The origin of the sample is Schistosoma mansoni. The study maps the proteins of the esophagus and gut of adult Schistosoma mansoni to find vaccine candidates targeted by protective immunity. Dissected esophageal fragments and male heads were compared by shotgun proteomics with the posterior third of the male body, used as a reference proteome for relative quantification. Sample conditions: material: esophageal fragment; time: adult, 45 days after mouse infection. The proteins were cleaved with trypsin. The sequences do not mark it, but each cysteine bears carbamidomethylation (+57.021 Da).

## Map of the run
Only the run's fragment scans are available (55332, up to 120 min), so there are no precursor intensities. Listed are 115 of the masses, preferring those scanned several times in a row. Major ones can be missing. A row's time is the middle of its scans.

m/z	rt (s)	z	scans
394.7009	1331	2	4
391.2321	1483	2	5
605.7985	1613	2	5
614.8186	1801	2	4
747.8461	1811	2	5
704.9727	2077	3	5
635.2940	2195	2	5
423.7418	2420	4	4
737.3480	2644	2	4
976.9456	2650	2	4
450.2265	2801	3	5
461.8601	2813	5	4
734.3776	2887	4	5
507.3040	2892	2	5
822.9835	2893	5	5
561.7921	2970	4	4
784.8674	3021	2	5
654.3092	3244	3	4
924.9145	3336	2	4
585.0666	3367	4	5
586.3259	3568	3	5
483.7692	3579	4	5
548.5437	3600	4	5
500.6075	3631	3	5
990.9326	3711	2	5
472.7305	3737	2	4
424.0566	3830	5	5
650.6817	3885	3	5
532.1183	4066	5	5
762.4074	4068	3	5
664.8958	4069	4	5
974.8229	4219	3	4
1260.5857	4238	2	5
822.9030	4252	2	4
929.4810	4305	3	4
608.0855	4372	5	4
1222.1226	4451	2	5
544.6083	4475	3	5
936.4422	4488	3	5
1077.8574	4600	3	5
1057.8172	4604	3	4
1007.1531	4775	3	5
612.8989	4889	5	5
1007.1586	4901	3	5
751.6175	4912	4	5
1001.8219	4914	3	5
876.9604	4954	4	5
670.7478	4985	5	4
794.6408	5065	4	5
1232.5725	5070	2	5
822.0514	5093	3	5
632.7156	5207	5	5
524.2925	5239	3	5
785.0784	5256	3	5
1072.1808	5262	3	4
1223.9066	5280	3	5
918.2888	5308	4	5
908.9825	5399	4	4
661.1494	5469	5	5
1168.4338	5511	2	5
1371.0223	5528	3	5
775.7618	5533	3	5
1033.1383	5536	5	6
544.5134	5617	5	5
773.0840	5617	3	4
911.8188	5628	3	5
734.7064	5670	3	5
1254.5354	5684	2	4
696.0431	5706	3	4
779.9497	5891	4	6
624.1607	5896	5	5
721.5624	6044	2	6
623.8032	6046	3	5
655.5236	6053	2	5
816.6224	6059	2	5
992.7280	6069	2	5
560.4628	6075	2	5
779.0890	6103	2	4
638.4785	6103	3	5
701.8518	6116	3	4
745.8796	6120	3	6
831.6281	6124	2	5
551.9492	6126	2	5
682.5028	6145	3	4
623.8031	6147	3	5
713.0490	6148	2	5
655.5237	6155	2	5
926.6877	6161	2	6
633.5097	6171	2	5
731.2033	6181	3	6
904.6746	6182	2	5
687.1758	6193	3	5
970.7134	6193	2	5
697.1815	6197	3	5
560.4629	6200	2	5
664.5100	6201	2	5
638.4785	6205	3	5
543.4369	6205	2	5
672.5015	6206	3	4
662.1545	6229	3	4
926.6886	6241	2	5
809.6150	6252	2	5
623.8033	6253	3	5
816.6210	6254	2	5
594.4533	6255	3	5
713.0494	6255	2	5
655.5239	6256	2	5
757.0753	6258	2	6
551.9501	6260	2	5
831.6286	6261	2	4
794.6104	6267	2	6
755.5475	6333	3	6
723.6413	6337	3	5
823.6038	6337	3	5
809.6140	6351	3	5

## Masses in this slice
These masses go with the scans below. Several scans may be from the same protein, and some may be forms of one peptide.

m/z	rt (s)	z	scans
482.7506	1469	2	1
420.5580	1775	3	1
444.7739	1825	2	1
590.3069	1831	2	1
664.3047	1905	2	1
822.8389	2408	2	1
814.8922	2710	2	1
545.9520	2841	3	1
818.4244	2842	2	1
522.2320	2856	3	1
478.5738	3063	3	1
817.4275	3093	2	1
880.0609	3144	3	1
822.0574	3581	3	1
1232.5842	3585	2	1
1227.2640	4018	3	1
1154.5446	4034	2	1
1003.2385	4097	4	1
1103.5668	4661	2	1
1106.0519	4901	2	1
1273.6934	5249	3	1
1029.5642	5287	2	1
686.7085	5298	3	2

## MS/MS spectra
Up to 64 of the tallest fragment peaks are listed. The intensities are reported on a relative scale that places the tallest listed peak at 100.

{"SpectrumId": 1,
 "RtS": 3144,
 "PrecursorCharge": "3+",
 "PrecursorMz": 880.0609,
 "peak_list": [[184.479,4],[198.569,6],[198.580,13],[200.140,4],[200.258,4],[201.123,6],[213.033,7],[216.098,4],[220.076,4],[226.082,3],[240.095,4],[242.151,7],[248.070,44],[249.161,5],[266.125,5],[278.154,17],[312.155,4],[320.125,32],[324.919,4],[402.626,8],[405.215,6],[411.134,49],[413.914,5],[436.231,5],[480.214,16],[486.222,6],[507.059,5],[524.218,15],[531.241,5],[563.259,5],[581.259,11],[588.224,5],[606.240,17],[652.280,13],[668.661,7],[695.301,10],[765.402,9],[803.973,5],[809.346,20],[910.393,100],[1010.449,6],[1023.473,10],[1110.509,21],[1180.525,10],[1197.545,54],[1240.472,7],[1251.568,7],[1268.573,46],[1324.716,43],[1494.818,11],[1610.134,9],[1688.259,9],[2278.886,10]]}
Annotation: 278.154 = y2+, 480.214 = y4+, 581.259 = y5+, 695.301 = y6+, 809.346 = y7+, 910.393 = y8+, 1023.473 = y9+, 1110.509 = y10+, 1197.545 = y11+, 1268.573 = y12+, 248.070 = b2+, 411.134 = b3+, 524.218 = b4+, 652.280 = b5+, 1180.525 = y11-NH3+, 1240.472 = b11-NH3+, 220.076 = a2+, 201.123 = internal SL, 216.098 = internal QS, 242.151 = internal LQ, 405.215 = internal YLQ
Proposed peptide: SCYLQSTSENSLASSITNNTSDMK, secure, 99%

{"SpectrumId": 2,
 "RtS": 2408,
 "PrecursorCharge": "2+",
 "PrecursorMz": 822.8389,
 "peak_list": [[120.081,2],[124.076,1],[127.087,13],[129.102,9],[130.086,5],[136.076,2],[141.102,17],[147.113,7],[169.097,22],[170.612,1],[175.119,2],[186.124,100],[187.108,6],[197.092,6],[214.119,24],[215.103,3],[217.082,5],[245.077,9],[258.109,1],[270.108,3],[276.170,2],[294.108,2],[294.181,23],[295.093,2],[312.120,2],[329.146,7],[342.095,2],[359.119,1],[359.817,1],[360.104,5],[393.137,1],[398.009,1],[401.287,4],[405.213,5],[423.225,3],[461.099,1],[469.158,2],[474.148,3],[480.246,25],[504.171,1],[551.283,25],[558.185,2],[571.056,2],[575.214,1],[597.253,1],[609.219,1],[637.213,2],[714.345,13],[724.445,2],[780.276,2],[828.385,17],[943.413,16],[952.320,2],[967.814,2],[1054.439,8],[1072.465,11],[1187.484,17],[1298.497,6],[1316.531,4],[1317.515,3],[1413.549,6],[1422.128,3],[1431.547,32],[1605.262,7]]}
Annotation: 147.113 = y1+, 294.181 = y2+, 423.225 = y3+, 480.246 = y4+, 551.283 = y5+, 714.345 = y6+, 828.385 = y7+, 943.413 = y8+, 1072.465 = y9+, 1187.484 = y10+, 1316.531 = y11+, 1431.547 = y12+, 214.119 = b2+, 329.146 = b3+, 129.102 = y1-H2O+, 130.086 = y1-NH3+, 276.170 = y2-H2O+, 405.213 = y3-H2O+, 1054.439 = y9-H2O+, 1413.549 = y12-H2O+, 197.092 = b2-NH3+, 312.120 = b3-NH3+, 186.124 = a2+, 187.108 = internal VD-CO, 215.103 = internal VD, 217.082 = internal DE-CO, 245.077 = internal DE, 258.109 = internal AGE, 342.095 = internal DED-H2O, 359.119 = internal EDN, 360.104 = internal DED, 474.148 = internal DEDN, 120.081 = immonium F, 136.076 = immonium Y
Proposed peptide: NVDEDEDNYAGEFK, secure, 99%

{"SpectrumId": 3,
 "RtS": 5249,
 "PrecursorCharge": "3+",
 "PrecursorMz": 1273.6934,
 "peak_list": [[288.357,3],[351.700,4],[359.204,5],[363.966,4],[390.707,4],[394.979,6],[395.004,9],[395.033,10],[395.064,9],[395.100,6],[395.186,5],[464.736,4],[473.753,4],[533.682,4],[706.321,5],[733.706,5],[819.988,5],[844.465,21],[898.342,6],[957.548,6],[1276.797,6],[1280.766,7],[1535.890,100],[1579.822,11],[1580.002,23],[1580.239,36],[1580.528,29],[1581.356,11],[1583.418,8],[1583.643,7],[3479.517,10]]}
Annotation: 359.204 = y3+, 844.465 = y7+, 957.548 = y8+, 1280.766 = y11+, 1535.890 = y14+
Proposed peptide: QSNSTISNPSLSGLALNLSQASIPTGPILLPQFISPR, uncertain, 60%; something else, uncertain, 40%

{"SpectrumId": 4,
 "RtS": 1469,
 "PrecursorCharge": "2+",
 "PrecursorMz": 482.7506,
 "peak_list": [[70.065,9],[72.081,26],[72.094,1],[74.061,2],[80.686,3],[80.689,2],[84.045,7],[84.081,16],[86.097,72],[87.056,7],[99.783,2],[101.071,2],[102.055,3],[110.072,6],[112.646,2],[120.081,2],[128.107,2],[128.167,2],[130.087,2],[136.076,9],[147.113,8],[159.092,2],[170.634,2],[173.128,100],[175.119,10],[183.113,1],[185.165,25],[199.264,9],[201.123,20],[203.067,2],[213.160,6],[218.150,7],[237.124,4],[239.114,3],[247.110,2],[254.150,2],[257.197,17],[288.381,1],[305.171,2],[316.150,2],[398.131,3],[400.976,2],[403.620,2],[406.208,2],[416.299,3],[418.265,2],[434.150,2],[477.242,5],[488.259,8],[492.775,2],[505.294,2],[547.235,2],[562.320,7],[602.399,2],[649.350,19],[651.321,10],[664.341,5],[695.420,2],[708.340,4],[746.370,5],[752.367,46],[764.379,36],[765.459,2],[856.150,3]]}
Annotation: 147.113 = y1+, 218.150 = y2+, 418.265 = y4+, 505.294 = y5+, 562.320 = y6+, 649.350 = y7+, 764.379 = y8+, 201.123 = b2+, 316.150 = b3+, 547.235 = b6+, 130.087 = y1-NH3+, 746.370 = y8-H2O+, 183.113 = b2-H2O+, 173.128 = a2+, 203.067 = internal DS, 84.081 = immonium K-NH3, 86.097 = immonium L/I
Proposed peptide: SLDSGSSLAK, secure, 99%

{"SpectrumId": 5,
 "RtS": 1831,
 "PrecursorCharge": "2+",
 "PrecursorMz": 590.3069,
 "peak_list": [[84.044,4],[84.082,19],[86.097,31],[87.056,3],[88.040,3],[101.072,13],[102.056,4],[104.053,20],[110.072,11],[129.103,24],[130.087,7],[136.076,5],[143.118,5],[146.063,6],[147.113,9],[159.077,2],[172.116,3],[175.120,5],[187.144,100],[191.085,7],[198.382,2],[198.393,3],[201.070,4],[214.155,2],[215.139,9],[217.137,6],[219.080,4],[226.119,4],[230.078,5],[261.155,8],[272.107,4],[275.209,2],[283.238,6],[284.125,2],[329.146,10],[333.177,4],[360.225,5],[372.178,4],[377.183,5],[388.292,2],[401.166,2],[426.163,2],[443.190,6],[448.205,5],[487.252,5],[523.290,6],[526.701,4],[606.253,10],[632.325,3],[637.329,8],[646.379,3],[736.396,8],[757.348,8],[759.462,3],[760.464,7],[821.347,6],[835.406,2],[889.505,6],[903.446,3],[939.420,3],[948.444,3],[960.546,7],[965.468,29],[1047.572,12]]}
Annotation: 147.113 = y1+, 261.155 = y2+, 360.225 = y3+, 523.290 = y4+, 637.329 = y5+, 736.396 = y6+, 965.468 = y8+, 215.139 = b2+, 129.103 = y1-H2O+, 130.087 = y1-NH3+, 948.444 = y8-NH3+, 187.144 = a2+, 230.078 = internal ND, 329.146 = internal NDV, 377.183 = internal VNY, 443.190 = internal NDVN, 84.082 = immonium K-NH3, 86.097 = immonium L/I, 87.056 = immonium N, 88.040 = immonium D, 136.076 = immonium Y
Proposed peptide: TINDVNYVNK, secure, 99%

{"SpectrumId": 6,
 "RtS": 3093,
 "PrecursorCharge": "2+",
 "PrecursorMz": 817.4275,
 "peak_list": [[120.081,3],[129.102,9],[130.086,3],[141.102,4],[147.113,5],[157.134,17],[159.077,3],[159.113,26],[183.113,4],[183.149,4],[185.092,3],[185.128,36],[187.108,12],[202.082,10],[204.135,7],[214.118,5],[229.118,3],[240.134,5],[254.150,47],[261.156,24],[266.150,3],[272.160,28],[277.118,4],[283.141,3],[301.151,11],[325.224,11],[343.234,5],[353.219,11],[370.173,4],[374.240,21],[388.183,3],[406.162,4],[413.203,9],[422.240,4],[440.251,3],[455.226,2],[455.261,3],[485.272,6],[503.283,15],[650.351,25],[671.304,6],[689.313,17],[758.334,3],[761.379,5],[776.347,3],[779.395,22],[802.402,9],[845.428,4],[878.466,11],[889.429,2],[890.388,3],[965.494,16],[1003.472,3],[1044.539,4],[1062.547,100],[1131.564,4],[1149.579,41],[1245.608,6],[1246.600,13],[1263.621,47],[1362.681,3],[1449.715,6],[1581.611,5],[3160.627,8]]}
Annotation: 147.113 = y1+, 204.135 = y2+, 261.156 = y3+, 374.240 = y4+, 503.283 = y5+, 650.351 = y6+, 779.395 = y7+, 878.466 = y8+, 965.494 = y9+, 1062.547 = y10+, 1149.579 = y11+, 1263.621 = y12+, 1362.681 = y13+, 1449.715 = y14+, 185.128 = b2+, 272.160 = b3+, 485.272 = b5+, 1131.564 = b11+, 129.102 = y1-H2O+, 130.086 = y1-NH3+, 187.108 = y2-NH3+, 761.379 = y7-H2O+, 1044.539 = y10-H2O+, 1245.608 = y12-H2O+, 1246.600 = y12-NH3+, 254.150 = b3-H2O+, 353.219 = b4-H2O+, 157.134 = a2+, 159.077 = internal AS, 185.092 = internal SP, 202.082 = internal NS, 214.118 = internal VN, 229.118 = internal VE, 277.118 = internal EF, 283.141 = internal SVN-H2O, 301.151 = internal SVN, 388.183 = internal SVNS, 406.162 = internal EFE, 413.203 = internal PSVE, 689.313 = internal PSVEFE, 120.081 = immonium F
Proposed peptide: LASVNSPSVEFEIGGK, secure, 99%

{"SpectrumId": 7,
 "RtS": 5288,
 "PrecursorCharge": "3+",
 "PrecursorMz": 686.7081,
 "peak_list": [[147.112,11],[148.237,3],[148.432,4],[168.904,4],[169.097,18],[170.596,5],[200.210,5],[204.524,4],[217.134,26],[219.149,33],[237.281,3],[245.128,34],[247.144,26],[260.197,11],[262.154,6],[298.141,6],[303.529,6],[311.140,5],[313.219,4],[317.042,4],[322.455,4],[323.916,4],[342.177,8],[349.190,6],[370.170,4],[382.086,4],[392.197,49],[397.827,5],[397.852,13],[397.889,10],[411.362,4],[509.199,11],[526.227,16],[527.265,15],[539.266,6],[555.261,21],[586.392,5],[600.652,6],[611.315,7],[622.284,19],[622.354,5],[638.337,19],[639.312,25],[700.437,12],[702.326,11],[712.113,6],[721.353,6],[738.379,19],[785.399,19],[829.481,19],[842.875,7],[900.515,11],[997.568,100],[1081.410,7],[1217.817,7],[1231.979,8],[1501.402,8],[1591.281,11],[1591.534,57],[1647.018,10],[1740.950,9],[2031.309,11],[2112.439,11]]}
Annotation: 147.112 = y1+, 260.197 = y2+, 586.392 = y5+, 700.437 = y6+, 829.481 = y7+, 900.515 = y8+, 997.568 = y9+, 247.144 = b2+, 638.337 = b5+, 785.399 = b6+, 219.149 = a2+, 298.141 = internal PAE, 342.177 = internal NNI, 392.197 = internal FPF, 526.227 = internal PAENN, 539.266 = internal FPFF, 555.261 = internal PFFY, 639.312 = internal PAENNI
Proposed peptide: FVFPFFYLPAENNIVIK, secure, 99%

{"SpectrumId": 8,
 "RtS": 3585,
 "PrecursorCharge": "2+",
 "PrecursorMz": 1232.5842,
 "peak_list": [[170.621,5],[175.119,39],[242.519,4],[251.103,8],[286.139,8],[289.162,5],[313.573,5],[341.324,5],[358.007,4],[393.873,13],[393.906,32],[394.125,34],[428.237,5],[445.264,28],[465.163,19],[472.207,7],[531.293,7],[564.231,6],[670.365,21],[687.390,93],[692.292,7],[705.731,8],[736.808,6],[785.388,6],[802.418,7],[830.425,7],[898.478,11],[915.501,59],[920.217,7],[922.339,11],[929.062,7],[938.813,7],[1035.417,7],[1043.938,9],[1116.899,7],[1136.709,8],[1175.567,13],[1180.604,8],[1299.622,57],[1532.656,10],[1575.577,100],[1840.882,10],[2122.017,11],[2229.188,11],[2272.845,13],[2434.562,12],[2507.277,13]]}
Annotation: 175.119 = y1+, 445.264 = y3+, 687.390 = y5+, 802.418 = y6+, 915.501 = y7+, 394.125 = b3+, 465.163 = b4+, 564.231 = b5+, 692.292 = b7+, 922.339 = b9+, 428.237 = y3-NH3+, 670.365 = y5-NH3+, 785.388 = y6-NH3+, 898.478 = y7-NH3+, 1299.622 = y11-NH3+, 251.103 = a2+, 286.139 = internal DAV, 472.207 = internal DLEN
Proposed peptide: DYDAVGADDIIGQTDIDLENRR, secure, 99%

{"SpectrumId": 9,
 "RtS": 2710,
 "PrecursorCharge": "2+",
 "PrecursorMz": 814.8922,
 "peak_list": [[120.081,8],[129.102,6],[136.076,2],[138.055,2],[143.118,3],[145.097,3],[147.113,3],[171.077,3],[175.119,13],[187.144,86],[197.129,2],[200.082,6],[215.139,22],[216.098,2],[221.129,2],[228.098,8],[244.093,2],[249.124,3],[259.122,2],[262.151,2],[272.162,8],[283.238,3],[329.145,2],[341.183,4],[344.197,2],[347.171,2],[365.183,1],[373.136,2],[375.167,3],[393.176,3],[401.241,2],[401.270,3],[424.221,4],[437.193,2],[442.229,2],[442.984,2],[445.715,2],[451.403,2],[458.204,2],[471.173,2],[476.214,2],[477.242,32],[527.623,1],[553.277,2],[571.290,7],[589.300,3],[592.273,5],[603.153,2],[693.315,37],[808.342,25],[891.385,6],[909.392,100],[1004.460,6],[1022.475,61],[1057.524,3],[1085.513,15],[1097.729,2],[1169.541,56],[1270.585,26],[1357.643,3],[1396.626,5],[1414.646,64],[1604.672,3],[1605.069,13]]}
Annotation: 175.119 = y1+, 262.151 = y2+, 477.242 = y4+, 592.273 = y5+, 693.315 = y6+, 808.342 = y7+, 909.392 = y8+, 1022.475 = y9+, 1169.541 = y10+, 1270.585 = y11+, 1414.646 = y13+, 215.139 = b2+, 272.162 = b3+, 891.385 = y8-H2O+, 1004.460 = y9-H2O+, 1396.626 = y13-H2O+, 197.129 = b2-H2O+, 341.183 = b4-H2O+, 442.229 = b5-H2O+, 589.300 = b6-H2O+, 187.144 = a2+, 216.098 = internal SQ, 221.129 = internal TF-CO, 249.124 = internal TF, 393.176 = internal GSTF, 120.081 = immonium F
Proposed peptide: TIGSTFITDTDSQSR, secure, 99%

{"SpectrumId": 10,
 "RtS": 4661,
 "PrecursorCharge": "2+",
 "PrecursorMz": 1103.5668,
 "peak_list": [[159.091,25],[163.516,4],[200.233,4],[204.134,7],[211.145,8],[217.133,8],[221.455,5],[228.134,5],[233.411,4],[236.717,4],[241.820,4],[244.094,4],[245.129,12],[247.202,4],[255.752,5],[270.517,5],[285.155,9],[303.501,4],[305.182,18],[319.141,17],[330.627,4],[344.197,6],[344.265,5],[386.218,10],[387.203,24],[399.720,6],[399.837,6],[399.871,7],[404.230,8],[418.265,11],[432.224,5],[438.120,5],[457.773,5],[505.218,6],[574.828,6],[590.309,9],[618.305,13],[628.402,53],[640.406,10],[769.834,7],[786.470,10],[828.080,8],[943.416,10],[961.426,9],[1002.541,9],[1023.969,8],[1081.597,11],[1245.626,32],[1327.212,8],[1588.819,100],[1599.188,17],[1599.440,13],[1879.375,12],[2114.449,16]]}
Annotation: 204.134 = y2+, 305.182 = y3+, 418.265 = y4+, 628.402 = y6+, 786.470 = y8+, 1002.541 = y10+, 1245.626 = y12+, 1588.819 = y15+, 228.134 = b2+, 285.155 = b3+, 432.224 = b4+, 618.305 = b5+, 404.230 = a4+, 590.309 = a5+, 211.145 = internal PL, 217.133 = internal PF-CO, 244.094 = internal NE, 245.129 = internal PF, 319.141 = internal NGF, 344.197 = internal PFV, 505.218 = internal NGFW, 159.091 = immonium W
Proposed peptide: LNGFWPFVNEESGTPLLTGK, secure, 99%

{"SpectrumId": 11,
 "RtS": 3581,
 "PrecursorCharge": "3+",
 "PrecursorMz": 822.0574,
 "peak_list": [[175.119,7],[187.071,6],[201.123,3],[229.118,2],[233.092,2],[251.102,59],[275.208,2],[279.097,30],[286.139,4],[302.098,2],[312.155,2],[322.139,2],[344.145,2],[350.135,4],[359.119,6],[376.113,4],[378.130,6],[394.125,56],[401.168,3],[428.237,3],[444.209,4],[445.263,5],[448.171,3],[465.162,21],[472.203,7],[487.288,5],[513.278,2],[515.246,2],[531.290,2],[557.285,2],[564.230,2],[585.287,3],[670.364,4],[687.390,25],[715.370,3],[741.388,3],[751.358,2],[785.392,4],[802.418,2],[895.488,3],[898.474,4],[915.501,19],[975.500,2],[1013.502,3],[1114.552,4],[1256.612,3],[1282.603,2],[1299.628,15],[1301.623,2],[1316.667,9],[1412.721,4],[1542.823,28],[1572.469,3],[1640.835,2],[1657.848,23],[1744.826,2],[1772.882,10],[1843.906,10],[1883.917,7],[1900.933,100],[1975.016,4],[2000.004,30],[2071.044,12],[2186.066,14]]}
Same neutral mass as scan 8, in a different charge state and at about the same time. Shared peaks include that scan's b3+, b4+, b5+, y1+, y3+, y5+, y6+ and y7+.
Annotation: 175.119 = y1+, 445.263 = y3+, 687.390 = y5+, 802.418 = y6+, 915.501 = y7+, 715.370 = y12++, 1542.823 = y13+, 1657.848 = y14+, 1772.882 = y15+, 1843.906 = y16+, 1900.933 = y17+, 2000.004 = y18+, 2071.044 = y19+, 2186.066 = y20+, 279.097 = b2+, 394.125 = b3+, 465.162 = b4+, 564.230 = b5+, 428.237 = y3-NH3+, 670.364 = y5-NH3+, 785.392 = y6-NH3+, 898.474 = y7-NH3+, 1013.502 = y8-NH3+, 1114.552 = y9-NH3+, 1299.628 = y11-NH3+, 1412.721 = y12-NH3+, 1640.835 = y14-NH3+, 1883.917 = y17-NH3+, 376.113 = b3-H2O+, 251.102 = a2+, 187.071 = internal DA, 201.123 = internal DI-CO, 229.118 = internal DI, 286.139 = internal DAV, 302.098 = internal ADD, 344.145 = internal DDI, 350.135 = internal YDA, 359.119 = internal GADD, 472.203 = internal DLEN, 513.278 = internal LENR
Proposed peptide: DYDAVGADDIIGQTDIDLENRR, secure, 99%

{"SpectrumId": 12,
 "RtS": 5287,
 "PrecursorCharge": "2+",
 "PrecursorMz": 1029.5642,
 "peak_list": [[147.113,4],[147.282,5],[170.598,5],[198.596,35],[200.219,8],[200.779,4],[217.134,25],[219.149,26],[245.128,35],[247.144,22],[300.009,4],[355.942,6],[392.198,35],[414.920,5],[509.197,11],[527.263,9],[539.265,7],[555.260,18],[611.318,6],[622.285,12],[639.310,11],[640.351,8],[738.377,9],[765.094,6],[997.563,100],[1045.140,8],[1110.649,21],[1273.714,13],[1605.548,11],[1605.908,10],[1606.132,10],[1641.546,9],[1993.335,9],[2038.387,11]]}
The same neutral mass as scan 7, at another charge and at about the same time. Recurring here: scan 7's b2+, y1+ and y9+.
Annotation: 147.113 = y1+, 997.563 = y9+, 1110.649 = y10+, 1273.714 = y11+, 247.144 = b2+, 219.149 = a2+, 392.198 = internal FPF, 539.265 = internal FPFF, 555.260 = internal PFFY, 639.310 = internal PAENNI
Proposed peptide: FVFPFFYLPAENNIVIK, probable, 90%

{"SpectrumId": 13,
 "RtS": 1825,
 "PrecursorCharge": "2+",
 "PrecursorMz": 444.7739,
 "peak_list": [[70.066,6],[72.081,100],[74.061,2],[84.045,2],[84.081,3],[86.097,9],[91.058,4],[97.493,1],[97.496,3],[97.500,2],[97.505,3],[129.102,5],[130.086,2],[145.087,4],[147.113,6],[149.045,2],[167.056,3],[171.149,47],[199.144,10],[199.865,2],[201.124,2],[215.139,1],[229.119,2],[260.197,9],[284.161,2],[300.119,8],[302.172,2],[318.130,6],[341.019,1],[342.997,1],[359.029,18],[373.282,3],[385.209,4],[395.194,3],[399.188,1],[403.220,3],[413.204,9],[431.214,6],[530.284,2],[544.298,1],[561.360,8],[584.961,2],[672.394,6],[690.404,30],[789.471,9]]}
Annotation: 147.113 = y1+, 260.197 = y2+, 373.282 = y3+, 561.360 = y5+, 690.404 = y6+, 789.471 = y7+, 199.144 = b2+, 129.102 = y1-H2O+, 130.086 = y1-NH3+, 672.394 = y6-H2O+, 171.149 = a2+, 201.124 = internal VE-CO, 215.139 = internal TI, 229.119 = internal VE, 284.161 = internal STI-H2O, 300.119 = internal EST-H2O, 302.172 = internal STI, 318.130 = internal EST, 431.214 = internal ESTI, 72.081 = immonium V, 74.061 = immonium T, 84.045 = immonium E-H2O, 84.081 = immonium K-NH3, 86.097 = immonium L/I
Proposed peptide: VVESTIIK, secure, 99%

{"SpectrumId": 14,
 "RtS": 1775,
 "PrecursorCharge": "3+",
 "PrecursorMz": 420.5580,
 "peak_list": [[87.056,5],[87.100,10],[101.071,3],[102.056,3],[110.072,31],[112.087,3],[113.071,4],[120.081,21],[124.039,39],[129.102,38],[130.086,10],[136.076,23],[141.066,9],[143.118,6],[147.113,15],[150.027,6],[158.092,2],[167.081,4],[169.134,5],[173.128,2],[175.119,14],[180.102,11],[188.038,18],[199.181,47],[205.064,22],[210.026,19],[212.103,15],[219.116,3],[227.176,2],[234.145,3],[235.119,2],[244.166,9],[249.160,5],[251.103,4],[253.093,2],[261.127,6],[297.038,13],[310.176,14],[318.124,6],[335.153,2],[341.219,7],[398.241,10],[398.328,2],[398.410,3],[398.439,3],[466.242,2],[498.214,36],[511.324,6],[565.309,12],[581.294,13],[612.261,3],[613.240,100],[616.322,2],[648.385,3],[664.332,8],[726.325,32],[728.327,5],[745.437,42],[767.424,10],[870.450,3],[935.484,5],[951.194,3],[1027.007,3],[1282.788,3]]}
Annotation: 147.113 = y1+, 244.166 = y2+, 341.219 = y3+, 398.241 = y4+, 511.324 = y5+, 648.385 = y6+, 745.437 = y7+, 205.064 = b2+, 129.102 = y1-H2O+, 130.086 = y1-NH3+, 141.066 = b2-CH4SO+, 87.056 = immonium N, 110.072 = immonium H
Proposed peptide: GM(+15.99)VPNPHLGPPK, secure, 99%

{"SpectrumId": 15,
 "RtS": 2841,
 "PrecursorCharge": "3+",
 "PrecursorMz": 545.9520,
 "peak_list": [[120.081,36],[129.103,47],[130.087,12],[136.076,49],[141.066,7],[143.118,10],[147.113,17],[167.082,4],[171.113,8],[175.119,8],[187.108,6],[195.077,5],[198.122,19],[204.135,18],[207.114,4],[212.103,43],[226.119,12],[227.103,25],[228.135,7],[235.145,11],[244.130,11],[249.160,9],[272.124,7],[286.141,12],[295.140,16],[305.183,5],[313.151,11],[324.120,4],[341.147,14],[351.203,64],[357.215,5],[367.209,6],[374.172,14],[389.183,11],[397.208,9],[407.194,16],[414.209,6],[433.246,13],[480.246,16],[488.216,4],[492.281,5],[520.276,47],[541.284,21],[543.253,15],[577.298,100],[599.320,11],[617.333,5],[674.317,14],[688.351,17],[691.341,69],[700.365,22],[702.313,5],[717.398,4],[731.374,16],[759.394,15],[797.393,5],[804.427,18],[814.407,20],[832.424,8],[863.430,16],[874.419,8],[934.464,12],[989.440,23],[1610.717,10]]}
Annotation: 147.113 = y1+, 204.135 = y2+, 351.203 = y3+, 480.246 = y4+, 577.298 = y5+, 691.341 = y6+, 804.427 = y7+, 244.130 = b2+, 407.194 = b3+, 520.276 = b4+, 617.333 = b5+, 731.374 = b6+, 832.424 = b7+, 129.103 = y1-H2O+, 130.087 = y1-NH3+, 187.108 = y2-NH3+, 674.317 = y6-NH3+, 688.351 = y12-NH3++, 226.119 = b2-H2O+, 227.103 = b2-NH3+, 389.183 = b3-H2O+, 599.320 = b5-H2O+, 814.407 = b7-H2O+, 492.281 = a4+, 212.103 = internal PN, 228.135 = internal LN, 295.140 = internal PNT-H2O, 313.151 = internal PNT, 341.147 = internal NPE, 374.172 = internal PEF, 488.216 = internal NPEF, 120.081 = immonium F, 136.076 = immonium Y
Proposed peptide: DKYLPNTLNPEFGK, secure, 99%

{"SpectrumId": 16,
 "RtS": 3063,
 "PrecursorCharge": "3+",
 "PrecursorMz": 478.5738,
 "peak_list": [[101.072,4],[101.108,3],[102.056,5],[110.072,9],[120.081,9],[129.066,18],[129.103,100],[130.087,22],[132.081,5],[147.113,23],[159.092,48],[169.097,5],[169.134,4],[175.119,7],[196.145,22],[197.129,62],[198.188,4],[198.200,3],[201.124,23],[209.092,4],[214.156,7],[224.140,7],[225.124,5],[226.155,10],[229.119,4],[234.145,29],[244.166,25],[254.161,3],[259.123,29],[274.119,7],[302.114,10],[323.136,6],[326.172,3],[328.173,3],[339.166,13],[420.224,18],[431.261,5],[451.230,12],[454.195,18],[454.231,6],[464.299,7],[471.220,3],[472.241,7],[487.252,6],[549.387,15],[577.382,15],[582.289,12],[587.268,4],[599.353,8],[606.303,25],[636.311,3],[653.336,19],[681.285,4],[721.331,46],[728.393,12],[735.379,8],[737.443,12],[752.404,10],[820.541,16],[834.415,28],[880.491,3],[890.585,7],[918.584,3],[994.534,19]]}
Annotation: 147.113 = y1+, 234.145 = y2+, 420.224 = y3+, 606.303 = y4+, 721.331 = y5+, 834.415 = y6+, 129.103 = y1-H2O+, 130.087 = y1-NH3+, 224.140 = b2-H2O+, 225.124 = b2-NH3+, 339.166 = b3-H2O+, 454.195 = b4-H2O+, 582.289 = b5-H2O+, 101.072 = a1+, 214.156 = a2+, 472.241 = internal IDDK, 101.108 = immonium K, 159.092 = immonium W
Proposed peptide: QIDDKIDWWSK, secure, 99%

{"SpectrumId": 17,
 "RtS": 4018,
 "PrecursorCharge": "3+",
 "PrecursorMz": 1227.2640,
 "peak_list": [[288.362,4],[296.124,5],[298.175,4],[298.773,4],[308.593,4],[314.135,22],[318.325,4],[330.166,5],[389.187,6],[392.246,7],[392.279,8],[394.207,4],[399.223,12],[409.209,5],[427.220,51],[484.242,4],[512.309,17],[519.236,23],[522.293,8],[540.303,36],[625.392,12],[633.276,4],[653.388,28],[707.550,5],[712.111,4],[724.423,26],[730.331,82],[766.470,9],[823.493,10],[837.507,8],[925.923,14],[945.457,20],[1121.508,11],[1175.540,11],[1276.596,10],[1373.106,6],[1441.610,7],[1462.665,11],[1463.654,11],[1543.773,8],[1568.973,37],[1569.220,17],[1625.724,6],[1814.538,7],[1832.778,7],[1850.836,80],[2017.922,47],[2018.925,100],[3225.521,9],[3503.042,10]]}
Annotation: 519.236 = y4+, 633.276 = y5+, 730.331 = y6+, 945.457 = y8+, 1175.540 = y10+, 1276.596 = y11+, 1462.665 = y13+, 1625.724 = y14+, 1850.836 = y16+, 925.923 = y16++, 2018.925 = y18+, 298.175 = b3+, 427.220 = b4+, 540.303 = b5+, 653.388 = b6+, 766.470 = b7+, 837.507 = b8+, 409.209 = b4-H2O+, 522.293 = b5-H2O+, 399.223 = a4+, 512.309 = a5+, 625.392 = a6+, 296.124 = internal PSE-H2O, 314.135 = internal PSE, 330.166 = internal SEI, 394.207 = internal PAPQ
Proposed peptide: LPSEILLAVCDSYSLPAPQYGETTESKPNPSCR, secure, 99%

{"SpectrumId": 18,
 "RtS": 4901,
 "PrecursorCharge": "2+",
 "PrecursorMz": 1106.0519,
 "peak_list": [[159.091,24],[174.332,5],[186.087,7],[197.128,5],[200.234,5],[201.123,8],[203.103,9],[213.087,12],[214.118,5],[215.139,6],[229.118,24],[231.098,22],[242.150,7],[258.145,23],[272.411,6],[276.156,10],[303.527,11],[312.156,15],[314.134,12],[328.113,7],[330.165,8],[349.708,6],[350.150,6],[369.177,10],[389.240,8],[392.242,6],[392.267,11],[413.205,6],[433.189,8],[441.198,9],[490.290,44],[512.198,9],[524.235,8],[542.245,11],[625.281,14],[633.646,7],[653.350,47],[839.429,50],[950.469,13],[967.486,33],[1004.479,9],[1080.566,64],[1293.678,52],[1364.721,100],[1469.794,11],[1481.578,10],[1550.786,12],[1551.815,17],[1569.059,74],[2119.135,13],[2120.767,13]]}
Annotation: 276.156 = y2+, 389.240 = y3+, 490.290 = y4+, 653.350 = y5+, 839.429 = y6+, 967.486 = y7+, 1080.566 = y8+, 1293.678 = y10+, 1364.721 = y11+, 1550.786 = y12+, 229.118 = b2+, 330.165 = b3+, 258.145 = y2-H2O+, 950.469 = y7-NH3+, 312.156 = b3-H2O+, 441.198 = b4-H2O+, 542.245 = b5-H2O+, 201.123 = a2+, 186.087 = internal AN, 197.128 = internal TI-H2O, 203.103 = internal TT, 213.087 = internal TE-H2O, 214.118 = internal NV, 215.139 = internal TI, 231.098 = internal TE, 242.150 = internal LQ, 350.150 = internal WY, 433.189 = internal TETT, 159.091 = immonium W
Proposed peptide: LDTETTWANVLQWYTIEK, secure, 99%

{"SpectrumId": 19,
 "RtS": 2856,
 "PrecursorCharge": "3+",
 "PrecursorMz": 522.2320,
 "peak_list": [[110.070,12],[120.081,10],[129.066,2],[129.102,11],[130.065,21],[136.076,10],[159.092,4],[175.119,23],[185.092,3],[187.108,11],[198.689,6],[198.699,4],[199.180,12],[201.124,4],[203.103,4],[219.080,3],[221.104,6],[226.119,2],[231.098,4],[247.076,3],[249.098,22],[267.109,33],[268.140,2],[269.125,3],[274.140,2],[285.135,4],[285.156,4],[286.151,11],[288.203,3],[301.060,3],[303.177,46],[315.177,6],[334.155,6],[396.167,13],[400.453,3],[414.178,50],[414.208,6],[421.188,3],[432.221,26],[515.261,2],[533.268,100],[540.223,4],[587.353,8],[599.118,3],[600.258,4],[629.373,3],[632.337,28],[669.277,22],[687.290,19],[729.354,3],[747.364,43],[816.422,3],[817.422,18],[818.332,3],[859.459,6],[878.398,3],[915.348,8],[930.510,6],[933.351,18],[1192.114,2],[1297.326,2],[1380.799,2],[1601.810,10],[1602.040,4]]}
Annotation: 175.119 = y1+, 303.177 = y2+, 432.221 = y3+, 533.268 = y4+, 632.337 = y5+, 747.364 = y6+, 878.398 = y7+, 267.109 = b2+, 414.178 = b3+, 600.258 = b4+, 687.290 = b5+, 818.332 = b6+, 933.351 = b7+, 286.151 = y2-NH3+, 414.208 = y3-H2O+, 515.261 = y4-H2O+, 729.354 = y6-H2O+, 249.098 = b2-H2O+, 396.167 = b3-H2O+, 669.277 = b5-H2O+, 915.348 = b7-H2O+, 201.124 = internal VT, 203.103 = internal TE-CO, 219.080 = internal SM, 231.098 = internal TE, 247.076 = internal MD, 285.135 = internal HF, 334.155 = internal FW, 421.188 = internal FWS, 110.070 = immonium H, 120.081 = immonium F, 159.092 = immonium W
Proposed peptide: EHFWSMDVTEQR, secure, 99%

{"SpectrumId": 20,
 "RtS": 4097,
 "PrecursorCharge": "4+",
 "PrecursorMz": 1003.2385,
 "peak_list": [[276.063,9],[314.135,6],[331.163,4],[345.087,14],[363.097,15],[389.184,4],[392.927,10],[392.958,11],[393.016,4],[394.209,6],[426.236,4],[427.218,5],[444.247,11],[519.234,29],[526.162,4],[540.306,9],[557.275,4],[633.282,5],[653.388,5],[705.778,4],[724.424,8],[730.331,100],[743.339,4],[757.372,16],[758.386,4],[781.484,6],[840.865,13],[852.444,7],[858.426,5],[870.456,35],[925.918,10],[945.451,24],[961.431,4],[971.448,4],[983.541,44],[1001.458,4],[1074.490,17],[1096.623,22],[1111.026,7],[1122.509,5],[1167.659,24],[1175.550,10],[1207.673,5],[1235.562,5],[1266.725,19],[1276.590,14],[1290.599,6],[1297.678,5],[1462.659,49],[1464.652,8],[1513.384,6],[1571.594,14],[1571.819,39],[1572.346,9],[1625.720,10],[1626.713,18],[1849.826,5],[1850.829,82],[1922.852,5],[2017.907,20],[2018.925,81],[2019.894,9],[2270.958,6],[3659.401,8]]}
Relative to scan 17, this peptide measures about 330.15 Da heavier. Recurring here: that scan's y8+, y10+, y11+, y13+, y14+, y16+, y16++ and y18+. Moved by the same mass: that scan's b4+ to 757.372 (b7+ here), b5+ to 870.456 (b8+ here), b6+ to 983.541 (b9+ here), b7+ to 1096.623 (b10+ here), b8+ to 1167.659 (b11+ here).
Annotation: 519.234 = y4+, 633.282 = y5+, 730.331 = y6+, 858.426 = y7+, 945.451 = y8+, 1074.490 = y9+, 1175.550 = y10+, 1276.590 = y11+, 1462.659 = y13+, 1625.720 = y14+, 1850.829 = y16+, 925.918 = y16++, 961.431 = y17++, 2018.925 = y18+, 331.163 = b3+, 444.247 = b4+, 757.372 = b7+, 870.456 = b8+, 983.541 = b9+, 1096.623 = b10+, 1167.659 = b11+, 1266.725 = b12+, 1001.458 = y18-NH3++, 314.135 = b3-NH3+, 426.236 = b4-H2O+, 427.218 = b4-NH3+, 852.444 = b8-H2O+, 540.306 = b10-NH3++, 276.063 = internal CD, 345.087 = internal CDS-H2O, 363.097 = internal CDS, 389.184 = internal PQY, 394.209 = internal PAPQ, 526.162 = internal CDSY, 557.275 = internal PAPQY, 653.388 = internal PSEILL, 1626.713 = y14+ isotope
Proposed peptide: DSKLPSEILLAVCDSYSLPAPQYGETTESKPNPSCR, secure, 99%

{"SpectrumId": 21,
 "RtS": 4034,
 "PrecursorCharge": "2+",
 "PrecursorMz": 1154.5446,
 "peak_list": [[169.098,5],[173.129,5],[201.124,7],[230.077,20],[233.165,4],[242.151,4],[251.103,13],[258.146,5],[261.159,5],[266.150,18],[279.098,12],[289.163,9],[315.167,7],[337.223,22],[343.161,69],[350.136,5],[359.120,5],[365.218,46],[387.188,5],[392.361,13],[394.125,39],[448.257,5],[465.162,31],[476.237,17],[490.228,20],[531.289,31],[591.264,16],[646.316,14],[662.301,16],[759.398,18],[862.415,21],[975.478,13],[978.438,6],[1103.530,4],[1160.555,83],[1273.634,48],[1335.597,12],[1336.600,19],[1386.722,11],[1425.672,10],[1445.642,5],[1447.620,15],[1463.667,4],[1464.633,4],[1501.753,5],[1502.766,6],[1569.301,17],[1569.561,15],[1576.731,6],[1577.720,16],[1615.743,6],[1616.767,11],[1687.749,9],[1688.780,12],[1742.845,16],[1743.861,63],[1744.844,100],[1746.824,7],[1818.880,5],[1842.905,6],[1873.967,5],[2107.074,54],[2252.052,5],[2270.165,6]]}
Against scan 11, this peptide measures about 156.08 Da lighter. Recurring here: scan 11's b2+, b3+ and b4+. Shifted by that mass: scan 11's y13+ to 1386.722 (y12+ here), y14+ to 1501.753 (y13+ here), y17+ to 1744.844 (y16+ here).
Annotation: 289.163 = y2+, 531.289 = y4+, 646.316 = y5+, 759.398 = y6+, 975.478 = y8+, 1103.530 = y9+, 1160.555 = y10+, 1273.634 = y11+, 1386.722 = y12+, 1501.753 = y13+, 1616.767 = y14+, 1744.844 = y16+, 279.098 = b2+, 394.125 = b3+, 465.162 = b4+, 251.103 = a2+, 343.161 = internal DAVG, 350.136 = internal YDA, 359.120 = internal GADD, 1502.766 = y13+ isotope
Proposed peptide: DYDAVGADDIIGQTDIDLENR, probable, 90%

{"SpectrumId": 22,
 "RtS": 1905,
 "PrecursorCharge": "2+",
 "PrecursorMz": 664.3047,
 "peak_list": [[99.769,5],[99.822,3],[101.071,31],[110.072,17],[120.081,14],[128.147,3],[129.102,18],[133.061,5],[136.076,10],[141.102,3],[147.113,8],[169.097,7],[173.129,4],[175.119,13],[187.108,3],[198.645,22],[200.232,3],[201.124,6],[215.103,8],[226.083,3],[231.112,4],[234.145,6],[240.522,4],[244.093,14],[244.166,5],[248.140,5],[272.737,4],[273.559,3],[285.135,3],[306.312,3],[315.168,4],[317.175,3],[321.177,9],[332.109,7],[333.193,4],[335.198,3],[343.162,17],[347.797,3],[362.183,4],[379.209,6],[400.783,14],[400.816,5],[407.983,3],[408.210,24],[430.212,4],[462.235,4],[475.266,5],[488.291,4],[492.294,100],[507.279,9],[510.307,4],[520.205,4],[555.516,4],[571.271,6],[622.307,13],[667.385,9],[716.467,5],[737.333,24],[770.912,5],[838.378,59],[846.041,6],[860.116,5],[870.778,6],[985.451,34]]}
Annotation: 147.113 = y1+, 234.145 = y2+, 321.177 = y3+, 408.210 = y4+, 507.279 = y5+, 622.307 = y6+, 737.333 = y7+, 838.378 = y8+, 985.451 = y9+, 215.103 = b2+, 343.162 = b3+, 129.102 = y1-H2O+, 187.108 = a2+, 315.168 = a3+, 332.109 = internal TDD, 101.071 = immonium Q, 120.081 = immonium F
Proposed peptide: VDQFTDDVSSSK, secure, 99%

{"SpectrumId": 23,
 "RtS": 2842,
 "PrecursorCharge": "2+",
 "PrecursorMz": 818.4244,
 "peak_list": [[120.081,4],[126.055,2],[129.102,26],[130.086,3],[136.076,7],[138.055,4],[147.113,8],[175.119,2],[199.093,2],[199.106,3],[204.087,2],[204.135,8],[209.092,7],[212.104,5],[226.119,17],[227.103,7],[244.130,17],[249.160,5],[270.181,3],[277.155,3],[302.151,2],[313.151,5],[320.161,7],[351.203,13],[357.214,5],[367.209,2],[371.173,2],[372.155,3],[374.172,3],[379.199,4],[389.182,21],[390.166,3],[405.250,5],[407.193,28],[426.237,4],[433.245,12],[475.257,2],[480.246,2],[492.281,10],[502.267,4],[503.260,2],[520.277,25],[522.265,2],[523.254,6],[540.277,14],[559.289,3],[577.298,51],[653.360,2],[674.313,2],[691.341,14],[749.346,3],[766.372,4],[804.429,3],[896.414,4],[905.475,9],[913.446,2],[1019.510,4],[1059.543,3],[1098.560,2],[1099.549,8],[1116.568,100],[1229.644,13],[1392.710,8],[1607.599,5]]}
Same neutral mass as scan 15, in a different charge state and at about the same time. Recurring here: that scan's b4+, y1+, y2+, y3+, y4+, y5+, y6+ and y7+.
Annotation: 147.113 = y1+, 204.135 = y2+, 351.203 = y3+, 480.246 = y4+, 577.298 = y5+, 691.341 = y6+, 804.429 = y7+, 905.475 = y8+, 1019.510 = y9+, 1116.568 = y10+, 1229.644 = y11+, 1392.710 = y12+, 244.130 = b2+, 407.193 = b3+, 520.277 = b4+, 1059.543 = b9+, 129.102 = y1-H2O+, 130.086 = y1-NH3+, 559.289 = y5-H2O+, 674.313 = y6-NH3+, 1098.560 = y10-H2O+, 1099.549 = y10-NH3+, 226.119 = b2-H2O+, 227.103 = b2-NH3+, 389.182 = b3-H2O+, 390.166 = b3-NH3+, 502.267 = b4-H2O+, 379.199 = a3+, 492.281 = a4+, 212.104 = internal PN, 249.160 = internal YL-CO, 277.155 = internal YL, 313.151 = internal PNT, 374.172 = internal PEF, 405.250 = internal KYL, 426.237 = internal LPNT, 540.277 = internal PNTLN, 120.081 = immonium F, 136.076 = immonium Y
Proposed peptide: DKYLPNTLNPEFGK, secure, 99%

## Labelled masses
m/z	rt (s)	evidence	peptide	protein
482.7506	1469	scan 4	SLDSGSSLAK	DDHD domain-containing protein (A0A5K4FFE9)
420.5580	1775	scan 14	GM(+15.99)VPNPHLGPPK	Fer-1-related (A0A5K4EP01)
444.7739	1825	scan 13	VVESTIIK	Fer-1-related (A0A5K4EP01)
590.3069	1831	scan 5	TINDVNYVNK	DDHD domain-containing protein (A0A5K4FFE9)
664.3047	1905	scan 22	VDQFTDDVSSSK	DDHD domain-containing protein (A0A5K4FFE9)
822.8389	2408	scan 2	NVDEDEDNYAGEFK	Fer-1-related (A0A5K4EP01)
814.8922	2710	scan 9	TIGSTFITDTDSQSR	DDHD domain-containing protein (A0A5K4FFE9)
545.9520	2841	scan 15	DKYLPNTLNPEFGK	Fer-1-related (A0A5K4EP01)
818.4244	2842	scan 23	DKYLPNTLNPEFGK	Fer-1-related (A0A5K4EP01)
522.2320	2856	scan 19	EHFWSMDVTEQR	Fer-1-related (A0A5K4EP01)
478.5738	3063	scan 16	QIDDKIDWWSK	Fer-1-related (A0A5K4EP01)
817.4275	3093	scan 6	LASVNSPSVEFEIGGK	Fer-1-related (A0A5K4EP01)
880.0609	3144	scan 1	SCYLQSTSENSLASSITNNTSDMK	DDHD domain-containing protein (A0A5K4FFE9)
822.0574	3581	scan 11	DYDAVGADDIIGQTDIDLENRR	Fer-1-related (A0A5K4EP01)
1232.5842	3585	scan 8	DYDAVGADDIIGQTDIDLENRR	Fer-1-related (A0A5K4EP01)
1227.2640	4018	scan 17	LPSEILLAVCDSYSLPAPQYGETTESKPNPSCR	Fer-1-related (A0A5K4EP01)
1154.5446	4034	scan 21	DYDAVGADDIIGQTDIDLENR	Fer-1-related (A0A5K4EP01)
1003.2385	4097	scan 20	DSKLPSEILLAVCDSYSLPAPQYGETTESKPNPSCR	Fer-1-related (A0A5K4EP01)
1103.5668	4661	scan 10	LNGFWPFVNEESGTPLLTGK	Fer-1-related (A0A5K4EP01)
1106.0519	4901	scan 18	LDTETTWANVLQWYTIEK	Fer-1-related (A0A5K4EP01)
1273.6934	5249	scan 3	QSNSTISNPSLSGLALNLSQASIPTGPILLPQFISPR (uncertain)	DDHD domain-containing protein (A0A5K4FFE9), if the peptide is right
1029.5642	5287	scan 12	FVFPFFYLPAENNIVIK	Fer-1-related (A0A5K4EP01)
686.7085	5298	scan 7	FVFPFFYLPAENNIVIK	Fer-1-related (A0A5K4EP01)

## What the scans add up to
- Scans 1, 4, 5, 9 and 22: 5 peptides of DDHD domain-containing protein (A0A5K4FFE9). These scans cover residues 68-77, 234-257, 611-635 and 642-653 of its 1382 residues. Scan 3 may belong here too.
- Scans 2, 6, 7, 8, 10, 11, 12, 13, 14, 15, 16, 17, 18, 19, 20, 21 and 23: 14 peptides of Fer-1-related (A0A5K4EP01). These scans cover residues 1254-1271, 1334-1357, 1469-1479, 1531-1544, 1615-1628, 1648-1669, 1693-1728, 1742-1753, 1876-1892, 1895-1906 and 1970-1989 of its 2083 residues.